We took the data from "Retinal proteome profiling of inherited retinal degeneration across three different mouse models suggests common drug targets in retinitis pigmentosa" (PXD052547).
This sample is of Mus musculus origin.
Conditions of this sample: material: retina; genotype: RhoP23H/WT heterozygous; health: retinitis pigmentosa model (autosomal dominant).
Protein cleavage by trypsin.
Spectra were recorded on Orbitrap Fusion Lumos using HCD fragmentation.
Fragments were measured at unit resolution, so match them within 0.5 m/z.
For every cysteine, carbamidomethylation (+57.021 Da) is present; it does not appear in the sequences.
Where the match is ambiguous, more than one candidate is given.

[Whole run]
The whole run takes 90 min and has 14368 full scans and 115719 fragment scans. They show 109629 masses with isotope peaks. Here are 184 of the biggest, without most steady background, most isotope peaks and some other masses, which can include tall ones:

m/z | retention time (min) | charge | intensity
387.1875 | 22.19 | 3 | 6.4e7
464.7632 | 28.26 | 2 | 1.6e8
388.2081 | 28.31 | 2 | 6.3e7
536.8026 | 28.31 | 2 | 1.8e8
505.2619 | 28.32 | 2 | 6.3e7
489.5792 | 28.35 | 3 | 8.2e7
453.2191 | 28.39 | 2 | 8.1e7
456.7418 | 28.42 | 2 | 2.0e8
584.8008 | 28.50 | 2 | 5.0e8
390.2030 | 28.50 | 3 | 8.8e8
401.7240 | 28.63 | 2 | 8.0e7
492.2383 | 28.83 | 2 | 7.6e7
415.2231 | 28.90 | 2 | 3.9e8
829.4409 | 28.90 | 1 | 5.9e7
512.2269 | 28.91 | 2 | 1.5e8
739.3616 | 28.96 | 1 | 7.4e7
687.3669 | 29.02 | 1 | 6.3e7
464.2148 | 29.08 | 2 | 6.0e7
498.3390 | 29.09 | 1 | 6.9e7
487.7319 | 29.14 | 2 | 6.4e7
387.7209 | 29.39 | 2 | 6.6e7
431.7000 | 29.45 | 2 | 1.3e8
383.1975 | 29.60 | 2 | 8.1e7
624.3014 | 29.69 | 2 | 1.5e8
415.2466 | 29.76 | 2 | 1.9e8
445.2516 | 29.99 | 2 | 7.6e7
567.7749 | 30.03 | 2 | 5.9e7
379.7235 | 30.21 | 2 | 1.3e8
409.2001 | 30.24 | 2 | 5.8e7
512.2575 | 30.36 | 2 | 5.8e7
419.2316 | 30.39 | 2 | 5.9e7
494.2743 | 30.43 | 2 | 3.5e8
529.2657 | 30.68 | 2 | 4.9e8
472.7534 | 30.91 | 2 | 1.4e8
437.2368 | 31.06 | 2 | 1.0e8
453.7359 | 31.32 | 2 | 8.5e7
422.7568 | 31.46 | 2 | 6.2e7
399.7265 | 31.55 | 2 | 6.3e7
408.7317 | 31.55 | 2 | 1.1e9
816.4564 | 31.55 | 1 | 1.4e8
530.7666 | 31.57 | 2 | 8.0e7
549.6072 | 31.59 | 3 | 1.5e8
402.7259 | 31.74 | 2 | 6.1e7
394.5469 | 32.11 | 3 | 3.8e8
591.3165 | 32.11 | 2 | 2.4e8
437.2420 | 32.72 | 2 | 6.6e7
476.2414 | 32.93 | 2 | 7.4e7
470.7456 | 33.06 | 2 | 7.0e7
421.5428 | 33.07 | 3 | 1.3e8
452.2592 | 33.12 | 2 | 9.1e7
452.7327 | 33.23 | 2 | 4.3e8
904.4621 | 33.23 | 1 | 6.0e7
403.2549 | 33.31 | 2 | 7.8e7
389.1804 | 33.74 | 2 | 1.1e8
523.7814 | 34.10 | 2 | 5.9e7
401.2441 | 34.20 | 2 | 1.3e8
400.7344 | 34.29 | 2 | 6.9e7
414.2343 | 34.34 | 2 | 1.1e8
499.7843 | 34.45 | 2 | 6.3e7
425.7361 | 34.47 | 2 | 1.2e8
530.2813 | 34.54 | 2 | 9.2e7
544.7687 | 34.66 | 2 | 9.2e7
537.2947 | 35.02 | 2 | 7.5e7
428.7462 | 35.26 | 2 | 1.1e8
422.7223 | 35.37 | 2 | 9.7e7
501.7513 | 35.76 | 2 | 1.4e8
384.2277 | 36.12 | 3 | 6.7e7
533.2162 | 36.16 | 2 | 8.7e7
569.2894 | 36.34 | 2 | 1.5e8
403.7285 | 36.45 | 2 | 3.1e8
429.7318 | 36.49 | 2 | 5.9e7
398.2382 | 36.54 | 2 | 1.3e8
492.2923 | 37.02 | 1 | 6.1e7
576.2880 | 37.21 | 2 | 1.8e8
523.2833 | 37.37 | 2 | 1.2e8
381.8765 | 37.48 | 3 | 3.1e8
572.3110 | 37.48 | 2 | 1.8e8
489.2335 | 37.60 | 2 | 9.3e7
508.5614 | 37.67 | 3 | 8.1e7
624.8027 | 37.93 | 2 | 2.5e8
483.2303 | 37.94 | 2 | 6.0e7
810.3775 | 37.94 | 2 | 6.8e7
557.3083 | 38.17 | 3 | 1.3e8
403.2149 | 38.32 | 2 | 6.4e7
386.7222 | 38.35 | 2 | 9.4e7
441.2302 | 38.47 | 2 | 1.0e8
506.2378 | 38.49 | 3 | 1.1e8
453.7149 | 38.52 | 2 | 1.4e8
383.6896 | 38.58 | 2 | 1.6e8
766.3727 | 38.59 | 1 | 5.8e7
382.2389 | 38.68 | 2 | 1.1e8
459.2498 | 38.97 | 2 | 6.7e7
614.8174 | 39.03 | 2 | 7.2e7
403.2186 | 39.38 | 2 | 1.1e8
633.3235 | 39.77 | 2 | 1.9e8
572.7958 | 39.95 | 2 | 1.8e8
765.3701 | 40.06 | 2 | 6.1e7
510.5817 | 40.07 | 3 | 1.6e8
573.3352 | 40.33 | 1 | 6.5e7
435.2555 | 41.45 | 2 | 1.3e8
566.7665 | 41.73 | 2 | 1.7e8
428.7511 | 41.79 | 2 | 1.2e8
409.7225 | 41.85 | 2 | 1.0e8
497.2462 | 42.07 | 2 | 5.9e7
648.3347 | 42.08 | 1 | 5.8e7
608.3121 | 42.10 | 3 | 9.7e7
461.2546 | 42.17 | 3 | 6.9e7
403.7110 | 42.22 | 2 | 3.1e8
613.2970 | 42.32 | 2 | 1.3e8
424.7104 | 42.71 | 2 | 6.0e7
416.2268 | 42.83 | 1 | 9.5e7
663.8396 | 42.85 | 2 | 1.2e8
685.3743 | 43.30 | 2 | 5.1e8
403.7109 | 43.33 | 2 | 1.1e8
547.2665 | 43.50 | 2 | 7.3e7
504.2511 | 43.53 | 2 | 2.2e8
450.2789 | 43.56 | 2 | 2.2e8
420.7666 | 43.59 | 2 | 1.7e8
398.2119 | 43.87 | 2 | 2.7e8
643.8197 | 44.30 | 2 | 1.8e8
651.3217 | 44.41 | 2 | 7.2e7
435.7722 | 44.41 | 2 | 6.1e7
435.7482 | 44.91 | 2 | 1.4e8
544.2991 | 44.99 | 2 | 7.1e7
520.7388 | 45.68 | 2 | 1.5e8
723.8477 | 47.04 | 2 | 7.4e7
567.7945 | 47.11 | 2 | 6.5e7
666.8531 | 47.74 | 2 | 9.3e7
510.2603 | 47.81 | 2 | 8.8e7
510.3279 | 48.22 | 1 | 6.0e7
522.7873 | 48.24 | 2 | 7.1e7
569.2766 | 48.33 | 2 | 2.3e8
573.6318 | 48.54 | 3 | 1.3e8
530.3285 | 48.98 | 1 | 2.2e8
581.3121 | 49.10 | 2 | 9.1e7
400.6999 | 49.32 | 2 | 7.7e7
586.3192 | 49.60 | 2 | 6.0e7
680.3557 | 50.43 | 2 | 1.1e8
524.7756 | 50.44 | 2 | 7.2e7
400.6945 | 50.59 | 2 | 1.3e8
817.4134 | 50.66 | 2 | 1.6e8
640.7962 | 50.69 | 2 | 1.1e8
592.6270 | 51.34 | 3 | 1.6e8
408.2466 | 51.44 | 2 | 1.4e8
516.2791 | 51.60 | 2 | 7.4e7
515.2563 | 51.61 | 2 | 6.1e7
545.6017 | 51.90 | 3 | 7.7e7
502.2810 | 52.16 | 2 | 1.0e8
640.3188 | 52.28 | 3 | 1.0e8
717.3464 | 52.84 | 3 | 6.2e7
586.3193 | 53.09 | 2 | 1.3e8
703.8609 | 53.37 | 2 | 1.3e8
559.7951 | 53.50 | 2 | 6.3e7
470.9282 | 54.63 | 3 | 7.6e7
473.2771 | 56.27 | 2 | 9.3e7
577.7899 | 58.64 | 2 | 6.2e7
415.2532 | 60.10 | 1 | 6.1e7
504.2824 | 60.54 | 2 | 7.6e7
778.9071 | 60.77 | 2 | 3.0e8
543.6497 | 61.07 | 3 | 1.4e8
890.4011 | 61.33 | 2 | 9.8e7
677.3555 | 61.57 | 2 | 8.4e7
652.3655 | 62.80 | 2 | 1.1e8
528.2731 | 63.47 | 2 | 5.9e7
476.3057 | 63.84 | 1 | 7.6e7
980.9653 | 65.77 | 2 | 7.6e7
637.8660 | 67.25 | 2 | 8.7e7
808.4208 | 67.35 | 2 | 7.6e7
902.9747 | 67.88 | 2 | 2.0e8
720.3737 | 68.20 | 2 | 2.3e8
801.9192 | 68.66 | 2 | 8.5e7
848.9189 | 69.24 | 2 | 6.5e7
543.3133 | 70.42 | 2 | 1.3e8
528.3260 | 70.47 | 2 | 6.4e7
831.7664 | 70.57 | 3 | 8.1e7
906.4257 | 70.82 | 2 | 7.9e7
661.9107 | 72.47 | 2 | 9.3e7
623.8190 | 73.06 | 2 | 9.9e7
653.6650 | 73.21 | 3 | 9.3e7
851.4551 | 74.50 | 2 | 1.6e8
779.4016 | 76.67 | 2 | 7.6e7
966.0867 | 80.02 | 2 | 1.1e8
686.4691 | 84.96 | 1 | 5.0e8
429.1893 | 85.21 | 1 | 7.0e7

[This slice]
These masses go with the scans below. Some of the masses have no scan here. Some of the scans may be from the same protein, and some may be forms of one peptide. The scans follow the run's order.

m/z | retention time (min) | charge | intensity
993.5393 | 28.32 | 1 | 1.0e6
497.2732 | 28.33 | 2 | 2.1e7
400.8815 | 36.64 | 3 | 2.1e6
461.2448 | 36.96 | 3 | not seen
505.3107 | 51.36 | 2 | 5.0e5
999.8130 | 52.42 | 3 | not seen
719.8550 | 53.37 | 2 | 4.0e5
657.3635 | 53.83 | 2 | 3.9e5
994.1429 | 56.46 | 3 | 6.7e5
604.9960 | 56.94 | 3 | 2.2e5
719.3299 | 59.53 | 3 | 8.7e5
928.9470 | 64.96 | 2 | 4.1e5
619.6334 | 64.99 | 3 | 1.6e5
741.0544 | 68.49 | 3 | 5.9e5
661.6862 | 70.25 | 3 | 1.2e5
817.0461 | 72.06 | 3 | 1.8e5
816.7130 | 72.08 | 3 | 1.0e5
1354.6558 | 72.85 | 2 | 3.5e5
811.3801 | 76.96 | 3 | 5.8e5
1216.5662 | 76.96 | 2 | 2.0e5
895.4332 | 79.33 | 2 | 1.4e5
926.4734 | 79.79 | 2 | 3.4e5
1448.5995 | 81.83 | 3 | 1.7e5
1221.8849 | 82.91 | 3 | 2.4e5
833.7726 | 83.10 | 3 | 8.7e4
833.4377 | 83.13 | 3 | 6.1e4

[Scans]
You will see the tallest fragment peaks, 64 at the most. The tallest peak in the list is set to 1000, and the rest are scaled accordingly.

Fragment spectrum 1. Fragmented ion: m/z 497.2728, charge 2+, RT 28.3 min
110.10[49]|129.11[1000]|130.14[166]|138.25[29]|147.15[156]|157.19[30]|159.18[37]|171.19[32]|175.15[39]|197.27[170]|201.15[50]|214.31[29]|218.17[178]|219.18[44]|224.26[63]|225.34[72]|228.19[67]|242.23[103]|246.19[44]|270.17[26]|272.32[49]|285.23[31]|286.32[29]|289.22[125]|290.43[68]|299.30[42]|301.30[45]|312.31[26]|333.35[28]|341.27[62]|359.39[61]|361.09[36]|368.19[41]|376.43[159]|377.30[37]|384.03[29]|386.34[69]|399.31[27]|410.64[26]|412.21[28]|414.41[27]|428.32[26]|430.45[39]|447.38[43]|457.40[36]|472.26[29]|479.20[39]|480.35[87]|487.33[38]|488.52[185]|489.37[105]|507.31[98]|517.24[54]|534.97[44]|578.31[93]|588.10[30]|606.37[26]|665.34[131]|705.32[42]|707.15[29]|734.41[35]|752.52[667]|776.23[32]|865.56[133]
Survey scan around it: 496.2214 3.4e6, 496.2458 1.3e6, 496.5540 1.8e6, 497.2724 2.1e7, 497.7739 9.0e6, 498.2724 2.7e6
Call: KLSSAMSAAK (99%)
Source protein: Malate dehydrogenase, cytoplasmic (Mdh1, P14152)
Fragment assignments: 129.11 (y1-H2O) | 147.15 (y1) | 201.15 (y2-NH3) | 214.31 (a2) | 218.17 (y2) | 224.26 (b2-H2O) | 242.23 (b2) | 289.22 (y3) | 301.30 (a3) | 312.31 (b3-NH3) | 376.43 (y4 or y8(2+)) | 399.31 (b4-NH3) | 487.33 (b5) | 488.52 (precursor-H2O(2+)) | 507.31 (y5) | 578.31 (y6) | 665.34 (y7) | 705.32 (b7) | 734.41 (y8-H2O) | 752.52 (y8) | 865.56 (y9)

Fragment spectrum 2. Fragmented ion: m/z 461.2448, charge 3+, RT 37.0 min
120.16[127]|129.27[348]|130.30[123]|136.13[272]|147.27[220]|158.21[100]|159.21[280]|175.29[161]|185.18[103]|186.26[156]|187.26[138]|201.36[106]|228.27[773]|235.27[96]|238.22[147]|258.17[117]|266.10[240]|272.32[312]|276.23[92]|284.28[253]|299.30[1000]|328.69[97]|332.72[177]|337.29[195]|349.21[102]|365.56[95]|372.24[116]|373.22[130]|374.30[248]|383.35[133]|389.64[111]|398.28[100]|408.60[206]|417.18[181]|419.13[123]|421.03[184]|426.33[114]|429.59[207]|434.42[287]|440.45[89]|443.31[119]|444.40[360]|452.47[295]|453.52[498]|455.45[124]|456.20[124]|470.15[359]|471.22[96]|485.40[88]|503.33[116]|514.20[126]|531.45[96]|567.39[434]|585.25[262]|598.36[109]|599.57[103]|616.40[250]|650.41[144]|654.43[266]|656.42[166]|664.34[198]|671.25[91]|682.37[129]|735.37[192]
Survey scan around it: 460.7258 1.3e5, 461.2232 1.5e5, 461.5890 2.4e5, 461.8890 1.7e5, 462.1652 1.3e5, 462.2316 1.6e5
Call: SPSPTPSLPPSWK via the M+1 peak (60%)
Source protein: Synaptopodin 2-like protein (Synpo2l, Q8BWB1), if the peptide is right
Fragment assignments: 129.27 (y1-H2O) | 147.27 (y1) | 159.21 (imm(W)) | 185.18 (b2) | 272.32 (b3) | 284.28 (b6(2+)) | 470.15 (b5) | 471.22 (b5 isotope) | 567.39 (b6) | 654.43 (b7)

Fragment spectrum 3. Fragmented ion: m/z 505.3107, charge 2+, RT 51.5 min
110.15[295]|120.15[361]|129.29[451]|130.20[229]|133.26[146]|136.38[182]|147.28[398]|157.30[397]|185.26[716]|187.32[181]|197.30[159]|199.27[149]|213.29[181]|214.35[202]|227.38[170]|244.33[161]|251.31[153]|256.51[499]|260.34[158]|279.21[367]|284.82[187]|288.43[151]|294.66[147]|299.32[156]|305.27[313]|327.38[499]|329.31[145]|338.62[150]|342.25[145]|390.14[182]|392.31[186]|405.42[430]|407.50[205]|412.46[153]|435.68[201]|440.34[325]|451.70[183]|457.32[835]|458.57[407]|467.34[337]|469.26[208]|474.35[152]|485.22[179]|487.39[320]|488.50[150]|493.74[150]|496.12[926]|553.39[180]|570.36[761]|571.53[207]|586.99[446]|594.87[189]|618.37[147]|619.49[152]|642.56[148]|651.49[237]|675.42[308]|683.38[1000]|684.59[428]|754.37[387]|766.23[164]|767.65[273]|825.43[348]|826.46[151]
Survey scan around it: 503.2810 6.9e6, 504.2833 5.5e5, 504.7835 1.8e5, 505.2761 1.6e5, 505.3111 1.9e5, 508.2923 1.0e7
Call: LAAALLGAGPR (99%)
Source protein: Lactamase, beta-like 1 (Lactbl1, S4R213)
Fragment assignments: 157.30 (a2 or y1-H2O) | 185.26 (b2) | 299.32 (a4) | 327.38 (b4) | 329.31 (y3) | 342.25 (y7(2+)) | 440.34 (b5) | 457.32 (y5) | 496.12 (precursor-H2O(2+)) | 553.39 (b6) | 570.36 (y6) | 571.53 (y6 isotope) | 683.38 (y7) | 754.37 (y8) | 825.43 (y9) | 826.46 (y9 isotope)

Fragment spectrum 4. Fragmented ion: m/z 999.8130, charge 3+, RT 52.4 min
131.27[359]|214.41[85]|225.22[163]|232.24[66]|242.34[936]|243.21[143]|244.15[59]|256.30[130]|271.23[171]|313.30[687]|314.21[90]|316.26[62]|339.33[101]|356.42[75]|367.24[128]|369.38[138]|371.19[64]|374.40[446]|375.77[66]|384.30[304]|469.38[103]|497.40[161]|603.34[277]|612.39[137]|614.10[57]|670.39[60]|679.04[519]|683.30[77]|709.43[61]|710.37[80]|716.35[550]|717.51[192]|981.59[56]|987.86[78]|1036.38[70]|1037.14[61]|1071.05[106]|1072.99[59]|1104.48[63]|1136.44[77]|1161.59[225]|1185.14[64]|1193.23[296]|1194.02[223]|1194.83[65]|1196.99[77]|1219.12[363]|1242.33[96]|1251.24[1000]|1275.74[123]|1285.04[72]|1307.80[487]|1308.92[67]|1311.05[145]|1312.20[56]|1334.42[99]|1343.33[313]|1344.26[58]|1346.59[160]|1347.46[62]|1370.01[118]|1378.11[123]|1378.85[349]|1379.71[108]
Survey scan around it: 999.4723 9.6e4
Call: LQAALDNEAGGRPAM[+15.9949]EPGN[+0.9840]GSLDLGGDAAGR (25%) / LQAALDN[+0.9840]EAGGRPAM[+15.9949]EPGNGSLDLGGDAAGR (10%)
Source protein: Heterogeneous nuclear ribonucleoprotein U (Hnrnpu, Q8VEK3), if the peptide is right
Fragment assignments (best match): 225.22 (b2-NH3) | 232.24 (y2) | 242.34 (b2) | 313.30 (b3) | 367.24 (b4-NH3) | 374.40 (y4) | 384.30 (b4) | 469.38 (a5) | 497.40 (b5) | 603.34 (y7) | 612.39 (b6) | 670.39 (y15-H2O(2+)) | 709.43 (b7-NH3) | 716.35 (y8) | 717.51 (y8 isotope) | 1242.33 (y26-H2O(2+)) | 1251.24 (y26(2+)) | 1275.74 (b13-H2O) | 1307.80 (y27(2+)) | 1334.42 (y28-H2O(2+)) | 1343.33 (y28(2+)) | 1378.85 (y29(2+))

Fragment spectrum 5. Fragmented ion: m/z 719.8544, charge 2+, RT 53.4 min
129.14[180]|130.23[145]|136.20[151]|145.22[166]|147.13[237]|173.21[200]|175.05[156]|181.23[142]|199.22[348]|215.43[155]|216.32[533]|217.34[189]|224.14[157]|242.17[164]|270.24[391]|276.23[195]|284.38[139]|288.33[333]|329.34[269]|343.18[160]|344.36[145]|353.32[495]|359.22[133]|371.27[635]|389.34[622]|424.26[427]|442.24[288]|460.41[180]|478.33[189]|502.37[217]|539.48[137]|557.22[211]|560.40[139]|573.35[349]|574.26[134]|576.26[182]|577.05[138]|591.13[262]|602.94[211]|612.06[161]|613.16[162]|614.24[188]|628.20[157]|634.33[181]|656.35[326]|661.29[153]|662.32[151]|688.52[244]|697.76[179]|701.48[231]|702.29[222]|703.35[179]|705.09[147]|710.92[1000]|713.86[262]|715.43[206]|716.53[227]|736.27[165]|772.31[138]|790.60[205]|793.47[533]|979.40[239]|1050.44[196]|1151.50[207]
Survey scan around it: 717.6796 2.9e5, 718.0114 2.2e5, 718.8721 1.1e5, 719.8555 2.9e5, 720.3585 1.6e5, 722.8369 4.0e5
Call: ESATADAGYAILEK (99%)
Source protein: RNA-binding protein 10 (Rbm10, Q99KG3)
Fragment assignments: 129.14 (y1-H2O) | 136.20 (imm(Y)) | 147.13 (y1) | 199.22 (b2-H2O) | 270.24 (b3-H2O) | 276.23 (y2) | 288.33 (b3) | 371.27 (b4-H2O or y3-H2O) | 389.34 (y3 or b4) | 442.24 (b5-H2O) | 460.41 (b5) | 502.37 (y4) | 557.22 (b6-H2O) | 573.35 (y5) | 574.26 (y5 isotope) | 612.06 (y12(2+)) | 628.20 (b7-H2O) | 710.92 (precursor-H2O(2+)) | 736.27 (y6) | 793.47 (y7) | 979.40 (y9) | 1050.44 (b11 or y10) | 1151.50 (y11)

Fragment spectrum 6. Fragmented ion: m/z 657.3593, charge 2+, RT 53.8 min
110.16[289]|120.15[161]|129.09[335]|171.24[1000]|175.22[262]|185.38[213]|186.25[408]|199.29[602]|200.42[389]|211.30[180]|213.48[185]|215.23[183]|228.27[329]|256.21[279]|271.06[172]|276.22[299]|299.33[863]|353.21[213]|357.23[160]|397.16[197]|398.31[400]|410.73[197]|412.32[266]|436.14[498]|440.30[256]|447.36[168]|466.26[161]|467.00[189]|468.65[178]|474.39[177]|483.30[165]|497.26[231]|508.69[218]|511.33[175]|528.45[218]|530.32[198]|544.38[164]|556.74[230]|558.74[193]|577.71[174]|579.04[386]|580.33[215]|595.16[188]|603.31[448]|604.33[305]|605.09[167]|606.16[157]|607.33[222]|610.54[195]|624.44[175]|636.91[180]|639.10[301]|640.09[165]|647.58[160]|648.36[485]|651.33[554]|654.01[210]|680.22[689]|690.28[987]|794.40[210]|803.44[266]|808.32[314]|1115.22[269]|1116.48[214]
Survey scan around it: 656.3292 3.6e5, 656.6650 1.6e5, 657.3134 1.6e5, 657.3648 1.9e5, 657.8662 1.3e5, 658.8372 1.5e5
Call: ANLVLLSGANEGR (80%)
Source protein: Nardilysin (Nrdc, Q8BHG1), if the peptide is right
Fragment assignments: 175.22 (y1) | 186.25 (b2) | 299.33 (b3) | 398.31 (b4) | 483.30 (a5) | 511.33 (b5) | 603.31 (y6) | 624.44 (b6) | 648.36 (precursor-H2O(2+)) | 690.28 (y7) | 803.44 (y8)

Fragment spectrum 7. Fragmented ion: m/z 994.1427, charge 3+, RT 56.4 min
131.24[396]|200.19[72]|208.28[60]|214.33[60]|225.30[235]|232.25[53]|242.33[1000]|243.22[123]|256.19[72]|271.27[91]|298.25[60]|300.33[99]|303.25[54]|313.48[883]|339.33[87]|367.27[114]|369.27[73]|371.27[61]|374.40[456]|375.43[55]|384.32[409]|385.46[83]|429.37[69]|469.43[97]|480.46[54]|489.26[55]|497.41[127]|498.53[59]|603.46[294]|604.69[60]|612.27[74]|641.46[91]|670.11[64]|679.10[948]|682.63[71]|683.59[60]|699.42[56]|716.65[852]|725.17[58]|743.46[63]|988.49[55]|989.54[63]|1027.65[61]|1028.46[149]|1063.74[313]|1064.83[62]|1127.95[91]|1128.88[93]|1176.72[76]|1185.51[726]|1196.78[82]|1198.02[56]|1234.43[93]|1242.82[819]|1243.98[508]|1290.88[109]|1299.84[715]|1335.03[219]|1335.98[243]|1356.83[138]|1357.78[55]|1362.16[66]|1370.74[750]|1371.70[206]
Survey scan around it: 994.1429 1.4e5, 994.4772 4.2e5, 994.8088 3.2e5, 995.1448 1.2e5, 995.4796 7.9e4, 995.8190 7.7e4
Call: LQAALDNEAGGRPAMEPGNGSLDLGGDAAGR (99%)
Source protein: Heterogeneous nuclear ribonucleoprotein U (Hnrnpu, Q8VEK3)
Fragment assignments: 225.30 (b2-NH3) | 232.25 (y2) | 242.33 (b2) | 303.25 (y3) | 313.48 (b3) | 367.27 (b4-NH3) | 374.40 (y4) | 375.43 (y4 isotope) | 384.32 (b4) | 385.46 (b4 isotope) | 469.43 (a5) | 480.46 (b5-NH3) | 489.26 (y5) | 497.41 (b5) | 603.46 (y7) | 670.11 (y15-H2O(2+)) | 679.10 (y15(2+)) | 699.42 (y8-NH3) | 716.65 (y8) | 743.46 (y16(2+)) | 988.49 (precursor-H2O(3+)) | 1028.46 (y22(2+)) | 1063.74 (y23(2+)) | 1127.95 (y24(2+)) | 1185.51 (y25(2+)) | 1196.78 (b12) | 1242.82 (y26(2+)) | 1335.03 (y28(2+)) | 1356.83 (y15) | 1357.78 (y15 isotope)

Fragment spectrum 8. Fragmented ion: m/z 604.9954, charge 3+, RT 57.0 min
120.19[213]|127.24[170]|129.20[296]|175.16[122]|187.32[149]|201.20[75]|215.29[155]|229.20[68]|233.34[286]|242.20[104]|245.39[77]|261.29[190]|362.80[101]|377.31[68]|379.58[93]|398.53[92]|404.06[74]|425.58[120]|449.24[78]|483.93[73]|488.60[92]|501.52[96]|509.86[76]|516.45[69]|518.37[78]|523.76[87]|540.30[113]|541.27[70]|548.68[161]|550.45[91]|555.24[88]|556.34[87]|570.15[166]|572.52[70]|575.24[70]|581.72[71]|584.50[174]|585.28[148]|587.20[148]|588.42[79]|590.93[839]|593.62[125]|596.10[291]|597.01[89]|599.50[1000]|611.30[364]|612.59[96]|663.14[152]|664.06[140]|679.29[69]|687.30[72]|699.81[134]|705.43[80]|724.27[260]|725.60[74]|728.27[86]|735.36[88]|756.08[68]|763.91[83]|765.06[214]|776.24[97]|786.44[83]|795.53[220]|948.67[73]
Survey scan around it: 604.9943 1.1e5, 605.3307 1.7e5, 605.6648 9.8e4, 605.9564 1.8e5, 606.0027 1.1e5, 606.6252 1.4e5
Call: KLSSAMSAAK[+43.0058]AIADHIR (90%)
Source protein: Malate dehydrogenase, cytoplasmic (Mdh1, P14152)
Fragment assignments: 175.16 (y1) | 242.20 (b2) | 362.80 (y6(2+)) | 425.58 (b13(3+) or y3) | 483.93 (y8(2+)) | 509.86 (b10(2+)) | 540.30 (y4) | 555.24 (y10(2+)) | 611.30 (y5) | 687.30 (b7-H2O) | 699.81 (y13(2+)) | 705.43 (b7) | 724.27 (y6) | 776.24 (b8) | 786.44 (y15(2+)) | 795.53 (y7)

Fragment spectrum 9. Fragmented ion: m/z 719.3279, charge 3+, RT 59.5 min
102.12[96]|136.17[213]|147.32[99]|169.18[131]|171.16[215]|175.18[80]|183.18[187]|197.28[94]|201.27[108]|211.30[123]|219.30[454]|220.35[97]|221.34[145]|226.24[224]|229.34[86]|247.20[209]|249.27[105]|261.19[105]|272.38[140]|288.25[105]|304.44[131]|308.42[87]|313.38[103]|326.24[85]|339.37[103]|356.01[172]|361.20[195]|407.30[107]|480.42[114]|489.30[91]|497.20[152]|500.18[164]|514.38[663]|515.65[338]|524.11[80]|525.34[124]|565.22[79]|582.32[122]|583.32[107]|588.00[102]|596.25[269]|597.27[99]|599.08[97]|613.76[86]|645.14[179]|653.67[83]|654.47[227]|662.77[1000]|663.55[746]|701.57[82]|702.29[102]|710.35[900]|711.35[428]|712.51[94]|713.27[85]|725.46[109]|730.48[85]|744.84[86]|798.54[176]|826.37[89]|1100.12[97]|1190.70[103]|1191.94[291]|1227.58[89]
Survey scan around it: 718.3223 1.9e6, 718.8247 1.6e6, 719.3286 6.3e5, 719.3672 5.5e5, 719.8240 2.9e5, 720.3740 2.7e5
Call: no peptide assigned

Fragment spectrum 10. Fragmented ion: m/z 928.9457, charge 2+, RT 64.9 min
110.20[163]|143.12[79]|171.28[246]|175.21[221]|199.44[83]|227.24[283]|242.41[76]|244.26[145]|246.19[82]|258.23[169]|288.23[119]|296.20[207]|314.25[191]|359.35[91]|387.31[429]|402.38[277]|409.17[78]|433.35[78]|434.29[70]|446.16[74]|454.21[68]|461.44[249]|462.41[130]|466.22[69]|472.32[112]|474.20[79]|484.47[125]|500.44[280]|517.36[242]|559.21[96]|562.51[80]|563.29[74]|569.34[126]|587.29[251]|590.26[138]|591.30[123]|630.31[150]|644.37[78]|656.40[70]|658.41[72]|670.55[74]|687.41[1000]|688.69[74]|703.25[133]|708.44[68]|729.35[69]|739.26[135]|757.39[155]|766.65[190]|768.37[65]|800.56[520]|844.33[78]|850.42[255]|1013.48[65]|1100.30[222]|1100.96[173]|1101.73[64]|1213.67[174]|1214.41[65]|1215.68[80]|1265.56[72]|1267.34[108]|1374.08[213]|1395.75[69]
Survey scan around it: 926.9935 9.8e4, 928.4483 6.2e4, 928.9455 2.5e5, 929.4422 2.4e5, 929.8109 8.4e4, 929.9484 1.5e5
Call: VASPECLSYYGLDNIR (99%)
Source protein: ABPBG7 (Scgb2b7, D3YYY1)
Fragment assignments: 143.12 (a2) | 171.28 (b2) | 175.21 (y1) | 258.23 (b3) | 288.23 (y2) | 402.38 (y3) | 466.22 (b5-H2O) | 484.47 (b5) | 500.44 (y4-NH3) | 517.36 (y4) | 630.31 (y5) | 644.37 (b6) | 670.55 (y6-NH3) | 687.41 (y6) | 729.35 (a7) | 739.26 (b7-H2O) | 757.39 (b7) | 800.56 (y13(2+)) | 844.33 (b8) | 850.42 (y7) | 1013.48 (y8) | 1213.67 (y10)

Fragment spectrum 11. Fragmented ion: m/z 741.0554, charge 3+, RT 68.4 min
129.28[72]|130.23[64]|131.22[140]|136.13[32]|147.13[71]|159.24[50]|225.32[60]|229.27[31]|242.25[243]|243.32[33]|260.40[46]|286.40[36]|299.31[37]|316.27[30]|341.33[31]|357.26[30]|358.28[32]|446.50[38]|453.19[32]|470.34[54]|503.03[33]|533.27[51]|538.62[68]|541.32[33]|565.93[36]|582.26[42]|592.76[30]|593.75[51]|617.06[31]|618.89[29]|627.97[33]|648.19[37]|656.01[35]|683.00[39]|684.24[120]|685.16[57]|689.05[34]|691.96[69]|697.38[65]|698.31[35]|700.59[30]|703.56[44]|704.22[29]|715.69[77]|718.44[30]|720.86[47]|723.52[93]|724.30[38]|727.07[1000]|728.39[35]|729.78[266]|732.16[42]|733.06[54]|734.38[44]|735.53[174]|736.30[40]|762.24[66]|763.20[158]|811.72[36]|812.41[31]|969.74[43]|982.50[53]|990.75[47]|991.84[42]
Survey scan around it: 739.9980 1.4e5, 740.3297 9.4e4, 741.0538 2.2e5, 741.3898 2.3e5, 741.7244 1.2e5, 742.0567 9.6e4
Call: LQGK[+43.0058]EVGVYEALKDDSWLK (90%)
Source protein: Malate dehydrogenase, cytoplasmic (Mdh1, P14152)
Fragment assignments: 136.13 (imm(Y)) | 147.13 (y1) | 159.24 (imm(W)) | 242.25 (b2 or y2-H2O) | 299.31 (b3) | 470.34 (b4) | 533.27 (y4) | 684.24 (y11(2+)) | 729.78 (b13(2+)) | 763.20 (y6)

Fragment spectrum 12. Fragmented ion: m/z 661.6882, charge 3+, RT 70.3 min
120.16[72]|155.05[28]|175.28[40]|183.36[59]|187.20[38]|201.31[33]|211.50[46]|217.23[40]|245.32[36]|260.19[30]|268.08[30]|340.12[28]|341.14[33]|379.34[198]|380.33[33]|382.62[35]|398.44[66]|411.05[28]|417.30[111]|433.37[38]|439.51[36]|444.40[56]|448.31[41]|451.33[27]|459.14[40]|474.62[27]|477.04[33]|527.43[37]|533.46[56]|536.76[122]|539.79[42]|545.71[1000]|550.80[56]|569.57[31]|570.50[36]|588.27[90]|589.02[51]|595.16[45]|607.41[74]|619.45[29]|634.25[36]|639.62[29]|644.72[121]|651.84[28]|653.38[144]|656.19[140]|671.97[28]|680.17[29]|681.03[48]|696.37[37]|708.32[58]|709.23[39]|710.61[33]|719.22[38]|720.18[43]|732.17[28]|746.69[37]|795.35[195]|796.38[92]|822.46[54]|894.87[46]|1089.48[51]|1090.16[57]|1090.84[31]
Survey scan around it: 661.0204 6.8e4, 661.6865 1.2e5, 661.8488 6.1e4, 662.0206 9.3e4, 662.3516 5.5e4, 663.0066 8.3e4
Call: HGLAPGFDVPGLNTYGVLR (99%)
Source protein: Lactamase, beta-like 1 (Lactbl1, S4R213)
Fragment assignments: 120.16 (imm(F)) | 175.28 (y1) | 379.34 (b4) | 380.33 (b4 isotope) | 444.40 (y4) | 533.46 (b6) | 536.76 (y10-H2O(2+) or y10-NH3(2+)) | 545.71 (y10(2+)) | 607.41 (y5) | 708.32 (y6) | 795.35 (b8) | 796.38 (b8 isotope) | 822.46 (y7)

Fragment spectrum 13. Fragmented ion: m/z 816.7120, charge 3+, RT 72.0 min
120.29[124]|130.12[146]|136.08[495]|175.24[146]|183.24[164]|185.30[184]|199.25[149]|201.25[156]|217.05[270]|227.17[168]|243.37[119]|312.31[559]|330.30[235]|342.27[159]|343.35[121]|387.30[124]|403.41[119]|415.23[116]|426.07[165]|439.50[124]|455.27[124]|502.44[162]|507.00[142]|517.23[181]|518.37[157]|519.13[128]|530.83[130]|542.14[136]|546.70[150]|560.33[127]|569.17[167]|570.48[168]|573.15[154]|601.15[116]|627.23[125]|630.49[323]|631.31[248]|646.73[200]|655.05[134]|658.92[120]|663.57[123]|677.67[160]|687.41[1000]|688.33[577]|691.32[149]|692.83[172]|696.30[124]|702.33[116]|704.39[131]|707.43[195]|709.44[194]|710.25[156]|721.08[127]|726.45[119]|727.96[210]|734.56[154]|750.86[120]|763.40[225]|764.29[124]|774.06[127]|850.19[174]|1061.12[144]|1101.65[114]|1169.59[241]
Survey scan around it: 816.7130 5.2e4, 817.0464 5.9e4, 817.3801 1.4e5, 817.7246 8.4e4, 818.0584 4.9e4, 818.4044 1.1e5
Call: IMEAM[+15.9949]VASPECLSYYGLDNIR (45%) / IM[+15.9949]EAMVASPECLSYYGLDNIR (40%)
Source protein: ABPBG7 (Scgb2b7, D3YYY1)
Fragment assignments (best match): 136.08 (imm(Y)) | 175.24 (y1) | 217.05 (a2) | 227.17 (b2-H2O) | 517.23 (y4) | 630.49 (y5) | 687.41 (y6) | 688.33 (y6 isotope) | 691.32 (b6) | 709.44 (b13-H2O(2+))

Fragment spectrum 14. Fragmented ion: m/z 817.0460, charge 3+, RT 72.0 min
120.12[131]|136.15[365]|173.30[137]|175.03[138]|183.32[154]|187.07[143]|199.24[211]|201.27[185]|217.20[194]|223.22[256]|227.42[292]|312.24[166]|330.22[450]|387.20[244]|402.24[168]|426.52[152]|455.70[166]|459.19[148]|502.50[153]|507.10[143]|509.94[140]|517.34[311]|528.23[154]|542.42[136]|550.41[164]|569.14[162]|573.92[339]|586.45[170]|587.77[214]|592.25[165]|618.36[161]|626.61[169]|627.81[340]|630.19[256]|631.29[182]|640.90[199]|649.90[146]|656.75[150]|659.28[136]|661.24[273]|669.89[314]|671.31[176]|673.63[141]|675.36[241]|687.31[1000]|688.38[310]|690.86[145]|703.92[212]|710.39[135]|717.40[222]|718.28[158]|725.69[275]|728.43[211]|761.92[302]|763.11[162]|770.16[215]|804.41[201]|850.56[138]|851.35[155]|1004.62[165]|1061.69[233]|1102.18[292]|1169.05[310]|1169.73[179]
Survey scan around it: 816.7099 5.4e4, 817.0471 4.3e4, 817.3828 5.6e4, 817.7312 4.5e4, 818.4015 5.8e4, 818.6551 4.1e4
Call: IMEAM[+15.9949]VASPECLSYYGLDNIR via the M+1 peak (75%) / IM[+15.9949]EAMVASPECLSYYGLDNIR via the M+1 peak (25%)
Source protein: ABPBG7 (Scgb2b7, D3YYY1)
Fragment assignments (best match): 136.15 (imm(Y)) | 175.03 (y1) | 402.24 (y3) | 517.34 (y4) | 592.25 (b5) | 618.36 (b11(2+)) | 630.19 (y5) | 687.31 (y6) | 688.38 (y6 isotope)

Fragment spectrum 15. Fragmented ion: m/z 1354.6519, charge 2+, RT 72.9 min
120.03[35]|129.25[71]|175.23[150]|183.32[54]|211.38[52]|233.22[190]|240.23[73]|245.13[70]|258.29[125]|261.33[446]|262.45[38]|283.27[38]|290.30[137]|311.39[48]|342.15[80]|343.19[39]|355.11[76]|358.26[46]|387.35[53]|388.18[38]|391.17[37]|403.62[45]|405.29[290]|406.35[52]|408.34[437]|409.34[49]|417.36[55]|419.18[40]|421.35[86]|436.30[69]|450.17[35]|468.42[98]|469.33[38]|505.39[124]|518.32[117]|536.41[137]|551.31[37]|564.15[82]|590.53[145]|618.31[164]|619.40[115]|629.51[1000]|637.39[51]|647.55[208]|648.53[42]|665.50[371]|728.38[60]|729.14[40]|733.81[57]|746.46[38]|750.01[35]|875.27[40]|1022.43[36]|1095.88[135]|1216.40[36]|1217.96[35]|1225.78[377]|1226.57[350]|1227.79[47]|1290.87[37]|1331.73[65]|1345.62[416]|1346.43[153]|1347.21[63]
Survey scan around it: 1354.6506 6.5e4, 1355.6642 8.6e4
Call: EKPYFPIPEDCTFIQNVPLEDR via the M+1 peak (75%) / EKPYFPIPEDCTFIQ[+0.9840]NVPLEDR (5%) / EKPYFPIPEDCTFIQN[+0.9840]VPLEDR (5%)
Source protein: Heterogeneous nuclear ribonucleoprotein U (Hnrnpu, Q8VEK3)
Fragment assignments (best match): 175.23 (y1) | 240.23 (b2-H2O) | 258.29 (b2) | 290.30 (y2) | 419.18 (y3) | 518.32 (b4) | 629.51 (y5) | 637.39 (a5) | 647.55 (b5-H2O) | 665.50 (b5) | 728.38 (y6) | 746.46 (y12(2+)) | 1095.88 (y18(2+)) | 1225.78 (y20(2+)) | 1331.73 (y11) | 1345.62 (precursor-H2O(2+))

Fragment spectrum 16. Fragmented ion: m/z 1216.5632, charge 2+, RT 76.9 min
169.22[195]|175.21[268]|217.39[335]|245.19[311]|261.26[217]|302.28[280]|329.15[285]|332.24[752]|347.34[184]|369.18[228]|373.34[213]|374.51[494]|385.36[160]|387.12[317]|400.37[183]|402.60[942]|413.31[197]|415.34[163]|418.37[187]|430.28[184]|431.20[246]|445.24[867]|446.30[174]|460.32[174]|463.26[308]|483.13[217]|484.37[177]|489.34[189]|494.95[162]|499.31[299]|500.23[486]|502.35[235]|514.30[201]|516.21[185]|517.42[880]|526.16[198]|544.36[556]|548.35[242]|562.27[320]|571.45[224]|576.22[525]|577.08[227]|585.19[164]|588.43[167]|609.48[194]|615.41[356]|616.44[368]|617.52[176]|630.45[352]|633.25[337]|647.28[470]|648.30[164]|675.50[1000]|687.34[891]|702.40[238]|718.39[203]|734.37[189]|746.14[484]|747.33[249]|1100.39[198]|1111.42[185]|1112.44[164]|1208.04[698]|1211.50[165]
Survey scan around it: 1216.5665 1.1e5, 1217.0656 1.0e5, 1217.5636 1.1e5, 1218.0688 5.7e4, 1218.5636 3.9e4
Compared with scan 10, this peptide measures about 575.23 Da heavier. Recurring here: that scan's y1, y3, y4, y5 and y6.
Call: IMEAMVASPECLSYYGLDNIR (99%)
Source protein: ABPBG7 (Scgb2b7, D3YYY1)
Fragment assignments: 175.21 (y1) | 217.39 (a2) | 245.19 (b2) | 385.36 (y3-NH3) | 402.60 (y3) | 445.24 (b4) | 446.30 (b4 isotope) | 499.31 (y4-H2O) | 517.42 (y4) | 548.35 (a5) | 576.22 (b5) | 577.08 (b5 isotope) | 630.45 (y5) | 675.50 (b6) | 687.34 (y6) | 718.39 (a7) | 1100.39 (y9) | 1208.04 (precursor-H2O(2+))

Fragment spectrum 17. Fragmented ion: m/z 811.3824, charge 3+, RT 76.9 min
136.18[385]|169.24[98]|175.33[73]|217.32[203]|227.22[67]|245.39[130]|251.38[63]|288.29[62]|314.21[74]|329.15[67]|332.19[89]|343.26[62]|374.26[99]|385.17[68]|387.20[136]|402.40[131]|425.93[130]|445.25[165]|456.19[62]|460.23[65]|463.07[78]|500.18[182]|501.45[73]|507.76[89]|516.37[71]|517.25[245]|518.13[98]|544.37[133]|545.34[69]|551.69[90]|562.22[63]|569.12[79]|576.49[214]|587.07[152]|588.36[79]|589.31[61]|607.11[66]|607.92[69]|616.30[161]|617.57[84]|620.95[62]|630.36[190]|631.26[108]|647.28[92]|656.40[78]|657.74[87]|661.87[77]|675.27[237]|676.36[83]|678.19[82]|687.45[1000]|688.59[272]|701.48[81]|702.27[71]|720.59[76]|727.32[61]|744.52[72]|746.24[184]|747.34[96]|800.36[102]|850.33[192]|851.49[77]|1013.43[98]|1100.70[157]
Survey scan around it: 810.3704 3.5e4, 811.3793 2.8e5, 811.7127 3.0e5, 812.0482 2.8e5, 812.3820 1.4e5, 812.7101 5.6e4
The same neutral mass as scan 16, in a different charge state and at about the same time. The peaks in common include scan 16's b5, b6, y1, y3, y4, y5, y6 and y9.
Call: IMEAMVASPECLSYYGLDNIR (99%)
Source protein: ABPBG7 (Scgb2b7, D3YYY1)
Fragment assignments: 136.18 (imm(Y)) | 175.33 (y1) | 217.32 (a2) | 227.22 (b2-H2O) | 288.29 (y2) | 374.26 (b3) | 385.17 (y3-NH3) | 402.40 (y3) | 425.93 (y7(2+)) | 445.25 (b4) | 517.25 (y4) | 518.13 (y4 isotope) | 576.49 (b5) | 630.36 (y5) | 647.28 (a6) | 675.27 (b6) | 676.36 (b6 isotope) | 687.45 (y6) | 688.59 (y6 isotope) | 701.48 (b13-H2O(2+)) | 746.24 (b7) | 747.34 (b7 isotope) | 800.36 (y13(2+)) | 850.33 (y7) | 851.49 (y7 isotope) | 1013.43 (y8) | 1100.70 (y9)

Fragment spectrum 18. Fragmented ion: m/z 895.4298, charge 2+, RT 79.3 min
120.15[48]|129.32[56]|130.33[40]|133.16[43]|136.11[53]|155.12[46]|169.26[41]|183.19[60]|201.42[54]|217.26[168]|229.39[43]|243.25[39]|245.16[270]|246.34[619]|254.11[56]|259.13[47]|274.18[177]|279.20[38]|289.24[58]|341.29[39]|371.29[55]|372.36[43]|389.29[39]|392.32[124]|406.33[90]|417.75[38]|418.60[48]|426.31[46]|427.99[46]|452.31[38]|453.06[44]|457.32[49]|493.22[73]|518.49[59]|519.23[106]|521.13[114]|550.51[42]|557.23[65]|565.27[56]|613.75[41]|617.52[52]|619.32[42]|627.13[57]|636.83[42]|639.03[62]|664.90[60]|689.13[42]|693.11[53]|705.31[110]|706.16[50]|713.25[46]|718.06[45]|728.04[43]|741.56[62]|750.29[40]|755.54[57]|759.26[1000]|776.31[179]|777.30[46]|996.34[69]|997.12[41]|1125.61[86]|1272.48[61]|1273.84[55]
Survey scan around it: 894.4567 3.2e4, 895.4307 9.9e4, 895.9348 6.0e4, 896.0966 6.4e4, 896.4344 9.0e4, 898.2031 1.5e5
Call: CLPFFEGYASVLSGSR (99%)
Source protein: a variant or close relative of ABPBG7 (Scgb2b7, D3YYY1)
Fragment assignments: 120.15 (imm(F)) | 136.11 (imm(Y)) | 245.16 (y2-NH3) | 246.34 (a2) | 274.18 (b2) | 371.29 (b3) | 406.33 (y4) | 519.23 (y5) | 705.31 (y7) | 706.16 (y7 isotope) | 759.26 (y14(2+) or y8-NH3) | 776.31 (y8 or b6-H2O) | 1125.61 (y11) | 1272.48 (y12)

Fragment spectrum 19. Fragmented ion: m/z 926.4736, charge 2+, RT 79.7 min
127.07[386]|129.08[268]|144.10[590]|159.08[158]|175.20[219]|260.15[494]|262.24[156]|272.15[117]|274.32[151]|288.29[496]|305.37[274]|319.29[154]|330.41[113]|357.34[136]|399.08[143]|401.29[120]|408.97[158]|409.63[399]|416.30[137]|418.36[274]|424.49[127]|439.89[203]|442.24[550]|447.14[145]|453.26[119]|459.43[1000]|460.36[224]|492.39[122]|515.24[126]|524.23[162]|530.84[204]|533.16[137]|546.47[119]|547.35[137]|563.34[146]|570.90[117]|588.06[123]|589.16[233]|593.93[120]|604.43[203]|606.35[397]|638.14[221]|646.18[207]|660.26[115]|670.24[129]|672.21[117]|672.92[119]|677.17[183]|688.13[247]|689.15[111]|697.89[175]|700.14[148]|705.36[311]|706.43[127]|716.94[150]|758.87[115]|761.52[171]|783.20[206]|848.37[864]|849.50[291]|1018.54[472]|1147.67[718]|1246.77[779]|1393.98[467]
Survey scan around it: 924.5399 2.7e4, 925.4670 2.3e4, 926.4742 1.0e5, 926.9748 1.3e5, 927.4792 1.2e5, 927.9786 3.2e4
Call: TWK[+43.0058]FVEGLPINDFSR (90%)
Source protein: Malate dehydrogenase, cytoplasmic (Mdh1, P14152)
Fragment assignments: 159.08 (imm(W)) | 175.20 (y1) | 260.15 (a2) | 262.24 (y2) | 288.29 (b2) | 442.24 (b3-NH3) | 459.43 (b3) | 460.36 (b3 isotope) | 524.23 (y4) | 606.35 (b4) | 638.14 (y5) | 705.36 (b5) | 706.43 (b5 isotope) | 783.20 (y13(2+)) | 848.37 (y7) | 849.50 (y7 isotope) | 1018.54 (y9) | 1147.67 (y10) | 1246.77 (y11) | 1393.98 (y12)

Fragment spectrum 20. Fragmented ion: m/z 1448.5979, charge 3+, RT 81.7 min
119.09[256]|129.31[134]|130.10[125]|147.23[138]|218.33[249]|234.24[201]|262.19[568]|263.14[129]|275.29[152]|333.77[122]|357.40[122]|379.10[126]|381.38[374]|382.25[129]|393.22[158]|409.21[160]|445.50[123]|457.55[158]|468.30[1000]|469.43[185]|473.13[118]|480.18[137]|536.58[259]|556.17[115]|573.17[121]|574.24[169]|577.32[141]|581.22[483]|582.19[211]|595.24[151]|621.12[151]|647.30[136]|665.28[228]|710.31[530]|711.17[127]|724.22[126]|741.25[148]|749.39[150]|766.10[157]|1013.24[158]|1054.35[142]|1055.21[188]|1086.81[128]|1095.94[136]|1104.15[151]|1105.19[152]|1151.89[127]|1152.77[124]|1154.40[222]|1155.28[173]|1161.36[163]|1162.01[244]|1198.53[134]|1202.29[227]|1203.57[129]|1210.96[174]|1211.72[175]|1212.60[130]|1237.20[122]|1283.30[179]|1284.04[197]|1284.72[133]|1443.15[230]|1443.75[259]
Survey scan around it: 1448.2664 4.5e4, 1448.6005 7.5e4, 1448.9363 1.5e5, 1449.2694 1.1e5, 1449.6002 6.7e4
Call: TCNCETEDYGEKFDENDVITCFANFETDEVELSYAK via the M+1 peak (40%) / TCNCETEDYGEKFDENDVITCFAN[+0.9840]FETDEVELSYAK (35%) / TCNCETEDYGEKFDEN[+0.9840]DVITCFANFETDEVELSYAK (5%)
Source protein: Heterogeneous nuclear ribonucleoprotein U (Hnrnpu, Q8VEK3), if the peptide is right
Fragment assignments (best match): 147.23 (y1) | 218.33 (y2) | 234.24 (a2) | 262.19 (b2) | 381.38 (y3) | 382.25 (y3 isotope) | 468.30 (y4) | 469.43 (y4 isotope) | 581.22 (y5) | 582.19 (y5 isotope) | 647.30 (b5-H2O) | 665.28 (b5) | 710.31 (y6) | 711.17 (y6 isotope) | 749.39 (b6-NH3) | 1054.35 (b17(2+)) | 1104.15 (b18(2+)) | 1154.40 (y10) | 1155.28 (y10 isotope) | 1210.96 (b20(2+))

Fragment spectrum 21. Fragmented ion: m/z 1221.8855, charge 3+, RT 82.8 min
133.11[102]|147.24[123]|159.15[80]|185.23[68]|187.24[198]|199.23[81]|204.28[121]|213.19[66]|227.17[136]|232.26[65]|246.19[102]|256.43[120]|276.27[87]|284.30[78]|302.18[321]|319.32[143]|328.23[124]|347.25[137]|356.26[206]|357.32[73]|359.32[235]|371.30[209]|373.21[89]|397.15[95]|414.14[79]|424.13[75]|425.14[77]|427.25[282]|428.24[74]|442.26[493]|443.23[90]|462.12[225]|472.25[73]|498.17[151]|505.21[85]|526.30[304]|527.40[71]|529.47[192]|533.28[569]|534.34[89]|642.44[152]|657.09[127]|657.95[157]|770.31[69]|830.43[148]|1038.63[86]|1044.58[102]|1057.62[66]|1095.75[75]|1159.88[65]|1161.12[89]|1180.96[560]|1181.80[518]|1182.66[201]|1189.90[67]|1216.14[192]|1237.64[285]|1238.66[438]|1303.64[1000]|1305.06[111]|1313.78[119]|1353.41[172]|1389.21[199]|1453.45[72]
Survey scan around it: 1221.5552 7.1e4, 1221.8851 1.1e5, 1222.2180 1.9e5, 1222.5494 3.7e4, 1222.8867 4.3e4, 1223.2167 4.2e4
Call: DADCAPEEAVMIGDDCRDDVDGAQNIGMLGILVK via the M+1 peak (60%) / DADCAPEEAVMIGDDCRDDVDGAQ[+0.9840]NIGMLGILVK (15%)
Source protein: Haloacid dehalogenase-like hydrolase domain-containing protein 2 (Hdhd2, Q3UGR5), if the peptide is right
Fragment assignments (best match): 147.24 (y1) | 159.15 (a2) | 187.24 (b2) | 246.19 (y2) | 284.30 (b3-H2O) | 302.18 (b3) | 359.32 (y3) | 462.12 (b4) | 505.21 (a5) | 529.47 (y5) | 533.28 (b5) | 534.34 (b5 isotope) | 642.44 (y6) | 830.43 (y8) | 1044.58 (y29(3+)) | 1057.62 (y10) | 1159.88 (y32(3+)) | 1180.96 (y22(2+)) | 1237.64 (y23(2+)) | 1238.66 (y12-H2O) | 1313.78 (y13)

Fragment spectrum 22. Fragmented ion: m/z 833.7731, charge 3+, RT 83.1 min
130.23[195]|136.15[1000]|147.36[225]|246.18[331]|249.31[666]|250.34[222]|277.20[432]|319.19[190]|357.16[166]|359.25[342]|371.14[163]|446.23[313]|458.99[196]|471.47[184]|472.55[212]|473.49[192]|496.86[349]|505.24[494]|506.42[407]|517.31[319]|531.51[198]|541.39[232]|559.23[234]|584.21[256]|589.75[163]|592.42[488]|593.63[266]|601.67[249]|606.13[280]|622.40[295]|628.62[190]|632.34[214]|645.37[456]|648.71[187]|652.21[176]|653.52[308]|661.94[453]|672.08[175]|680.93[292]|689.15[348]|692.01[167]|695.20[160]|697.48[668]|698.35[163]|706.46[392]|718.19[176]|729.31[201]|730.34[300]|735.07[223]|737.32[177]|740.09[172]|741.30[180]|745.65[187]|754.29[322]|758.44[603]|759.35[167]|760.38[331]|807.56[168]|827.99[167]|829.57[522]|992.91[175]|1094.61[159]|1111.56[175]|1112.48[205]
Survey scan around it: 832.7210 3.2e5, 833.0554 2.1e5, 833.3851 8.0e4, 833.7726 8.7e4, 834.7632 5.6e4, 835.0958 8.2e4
Call: YLDSDTEKELQALYALQASIVK via the M+1 peak (90%)
Source protein: Eukaryotic translation initiation factor 4 gamma 3 (Eif4g3, Q80XI3)
Fragment assignments: 136.15 (imm(Y)) | 246.18 (y2) | 277.20 (b2) | 359.25 (y3) | 446.23 (y4) | 496.86 (y9(2+)) | 517.31 (y5) | 541.39 (b9(2+)) | 559.23 (y15(3+)) | 645.37 (y6) | 661.94 (b11(2+)) | 695.20 (b6) | 697.48 (b12(2+)) | 754.29 (b13(2+)) | 758.44 (y7) | 759.35 (y7 isotope) | 829.57 (y8) | 1111.56 (y20(2+))

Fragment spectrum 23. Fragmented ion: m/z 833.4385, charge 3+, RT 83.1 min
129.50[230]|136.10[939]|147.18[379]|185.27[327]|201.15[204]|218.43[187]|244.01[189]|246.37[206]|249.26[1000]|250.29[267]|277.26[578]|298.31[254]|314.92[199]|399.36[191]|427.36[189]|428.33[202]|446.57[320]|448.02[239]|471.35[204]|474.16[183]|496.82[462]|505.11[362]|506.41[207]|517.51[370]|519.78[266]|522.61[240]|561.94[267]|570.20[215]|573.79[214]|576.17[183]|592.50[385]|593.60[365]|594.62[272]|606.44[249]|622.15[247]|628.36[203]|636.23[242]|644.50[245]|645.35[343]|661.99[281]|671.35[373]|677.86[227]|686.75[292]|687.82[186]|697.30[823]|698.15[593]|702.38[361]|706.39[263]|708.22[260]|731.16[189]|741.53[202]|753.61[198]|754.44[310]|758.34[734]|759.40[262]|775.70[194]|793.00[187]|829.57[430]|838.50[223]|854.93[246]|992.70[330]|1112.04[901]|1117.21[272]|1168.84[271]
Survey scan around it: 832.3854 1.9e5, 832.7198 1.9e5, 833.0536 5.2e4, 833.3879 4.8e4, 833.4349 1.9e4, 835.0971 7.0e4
Call: YLDSDTEKELQALYALQASIVK (99%)
Source protein: Eukaryotic translation initiation factor 4 gamma 3 (Eif4g3, Q80XI3)
Fragment assignments: 136.10 (imm(Y)) | 147.18 (y1) | 246.37 (y2) | 249.26 (a2) | 277.26 (b2) | 428.33 (y4-H2O) | 446.57 (y4) | 496.82 (y9(2+)) | 517.51 (y5) | 628.36 (y6-NH3) | 645.35 (y6) | 661.99 (b11(2+)) | 697.30 (b12(2+)) | 741.53 (y7-NH3 or y20(3+)) | 758.34 (y7) | 759.40 (y7 isotope) | 829.57 (y8) | 992.70 (y9) | 1112.04 (y20(2+))

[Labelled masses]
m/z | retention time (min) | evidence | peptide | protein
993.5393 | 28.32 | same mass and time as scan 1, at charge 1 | KLSSAMSAAK | Mdh1
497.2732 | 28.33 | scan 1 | KLSSAMSAAK | Mdh1
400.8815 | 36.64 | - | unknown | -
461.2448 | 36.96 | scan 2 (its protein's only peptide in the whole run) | SPSPTPSLPPSWK via the M+1 peak (uncertain) | Synpo2l, if the peptide is right (rests on one peptide)
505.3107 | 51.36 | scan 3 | LAAALLGAGPR | Lactbl1
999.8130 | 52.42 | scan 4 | LQAALDNEAGGRPAM[+15.9949]EPGN[+0.9840]GSLDLGGDAAGR (only a guess) | Hnrnpu, if the peptide is right
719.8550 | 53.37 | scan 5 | ESATADAGYAILEK | Rbm10
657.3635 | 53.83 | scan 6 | ANLVLLSGANEGR (uncertain) | Nrdc, if the peptide is right
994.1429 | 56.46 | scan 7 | LQAALDNEAGGRPAMEPGNGSLDLGGDAAGR | Hnrnpu
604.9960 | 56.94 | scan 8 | KLSSAMSAAK[+43.0058]AIADHIR | Mdh1
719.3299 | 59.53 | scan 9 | unknown | -
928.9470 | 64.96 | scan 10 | VASPECLSYYGLDNIR | Scgb2b7
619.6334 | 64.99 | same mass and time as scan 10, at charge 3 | VASPECLSYYGLDNIR | Scgb2b7
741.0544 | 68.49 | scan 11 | LQGK[+43.0058]EVGVYEALKDDSWLK | Mdh1
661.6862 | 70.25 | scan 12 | HGLAPGFDVPGLNTYGVLR | Lactbl1
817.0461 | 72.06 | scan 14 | IMEAM[+15.9949]VASPECLSYYGLDNIR via the M+1 peak (site uncertain) | Scgb2b7
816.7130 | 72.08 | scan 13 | IMEAM[+15.9949]VASPECLSYYGLDNIR (site uncertain) | Scgb2b7
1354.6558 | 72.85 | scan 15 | EKPYFPIPEDCTFIQNVPLEDR via the M+1 peak (modification uncertain) | Hnrnpu
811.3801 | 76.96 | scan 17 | IMEAMVASPECLSYYGLDNIR | Scgb2b7
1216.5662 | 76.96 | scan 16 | IMEAMVASPECLSYYGLDNIR | Scgb2b7
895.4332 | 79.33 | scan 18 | CLPFFEGYASVLSGSR | a variant or close relative of Scgb2b7
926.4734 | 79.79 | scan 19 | TWK[+43.0058]FVEGLPINDFSR | Mdh1
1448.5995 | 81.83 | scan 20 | TCNCETEDYGEKFDENDVITCFANFETDEVELSYAK via the M+1 peak (only a guess) | Hnrnpu, if the peptide is right
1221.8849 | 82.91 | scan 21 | DADCAPEEAVMIGDDCRDDVDGAQNIGMLGILVK via the M+1 peak (uncertain) | Hdhd2, if the peptide is right
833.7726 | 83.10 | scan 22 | YLDSDTEKELQALYALQASIVK via the M+1 peak | Eif4g3
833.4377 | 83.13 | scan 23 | YLDSDTEKELQALYALQASIVK | Eif4g3

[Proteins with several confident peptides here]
- Scans 1, 8, 11 and 19: 4 peptides of Malate dehydrogenase, cytoplasmic (Mdh1, P14152). These scans cover residues 202-220, 239-255 and 296-310 of its 334 residues.
- Scans 3 and 12: 2 peptides of Lactamase, beta-like 1 (Lactbl1, S4R213). These scans cover residues 342-352 and 553-571 of its 581 residues.
- Scans 7 and 15: 2 peptides of Heterogeneous nuclear ribonucleoprotein U (Hnrnpu, Q8VEK3). These scans cover residues 38-68 and 439-460 of its 800 residues. Scans 4 and 20 may belong here too.
- Scans 10, 13, 14, 16, 17 and 18: 3 peptides of ABPBG7 (Scgb2b7, D3YYY1) or of its close relatives.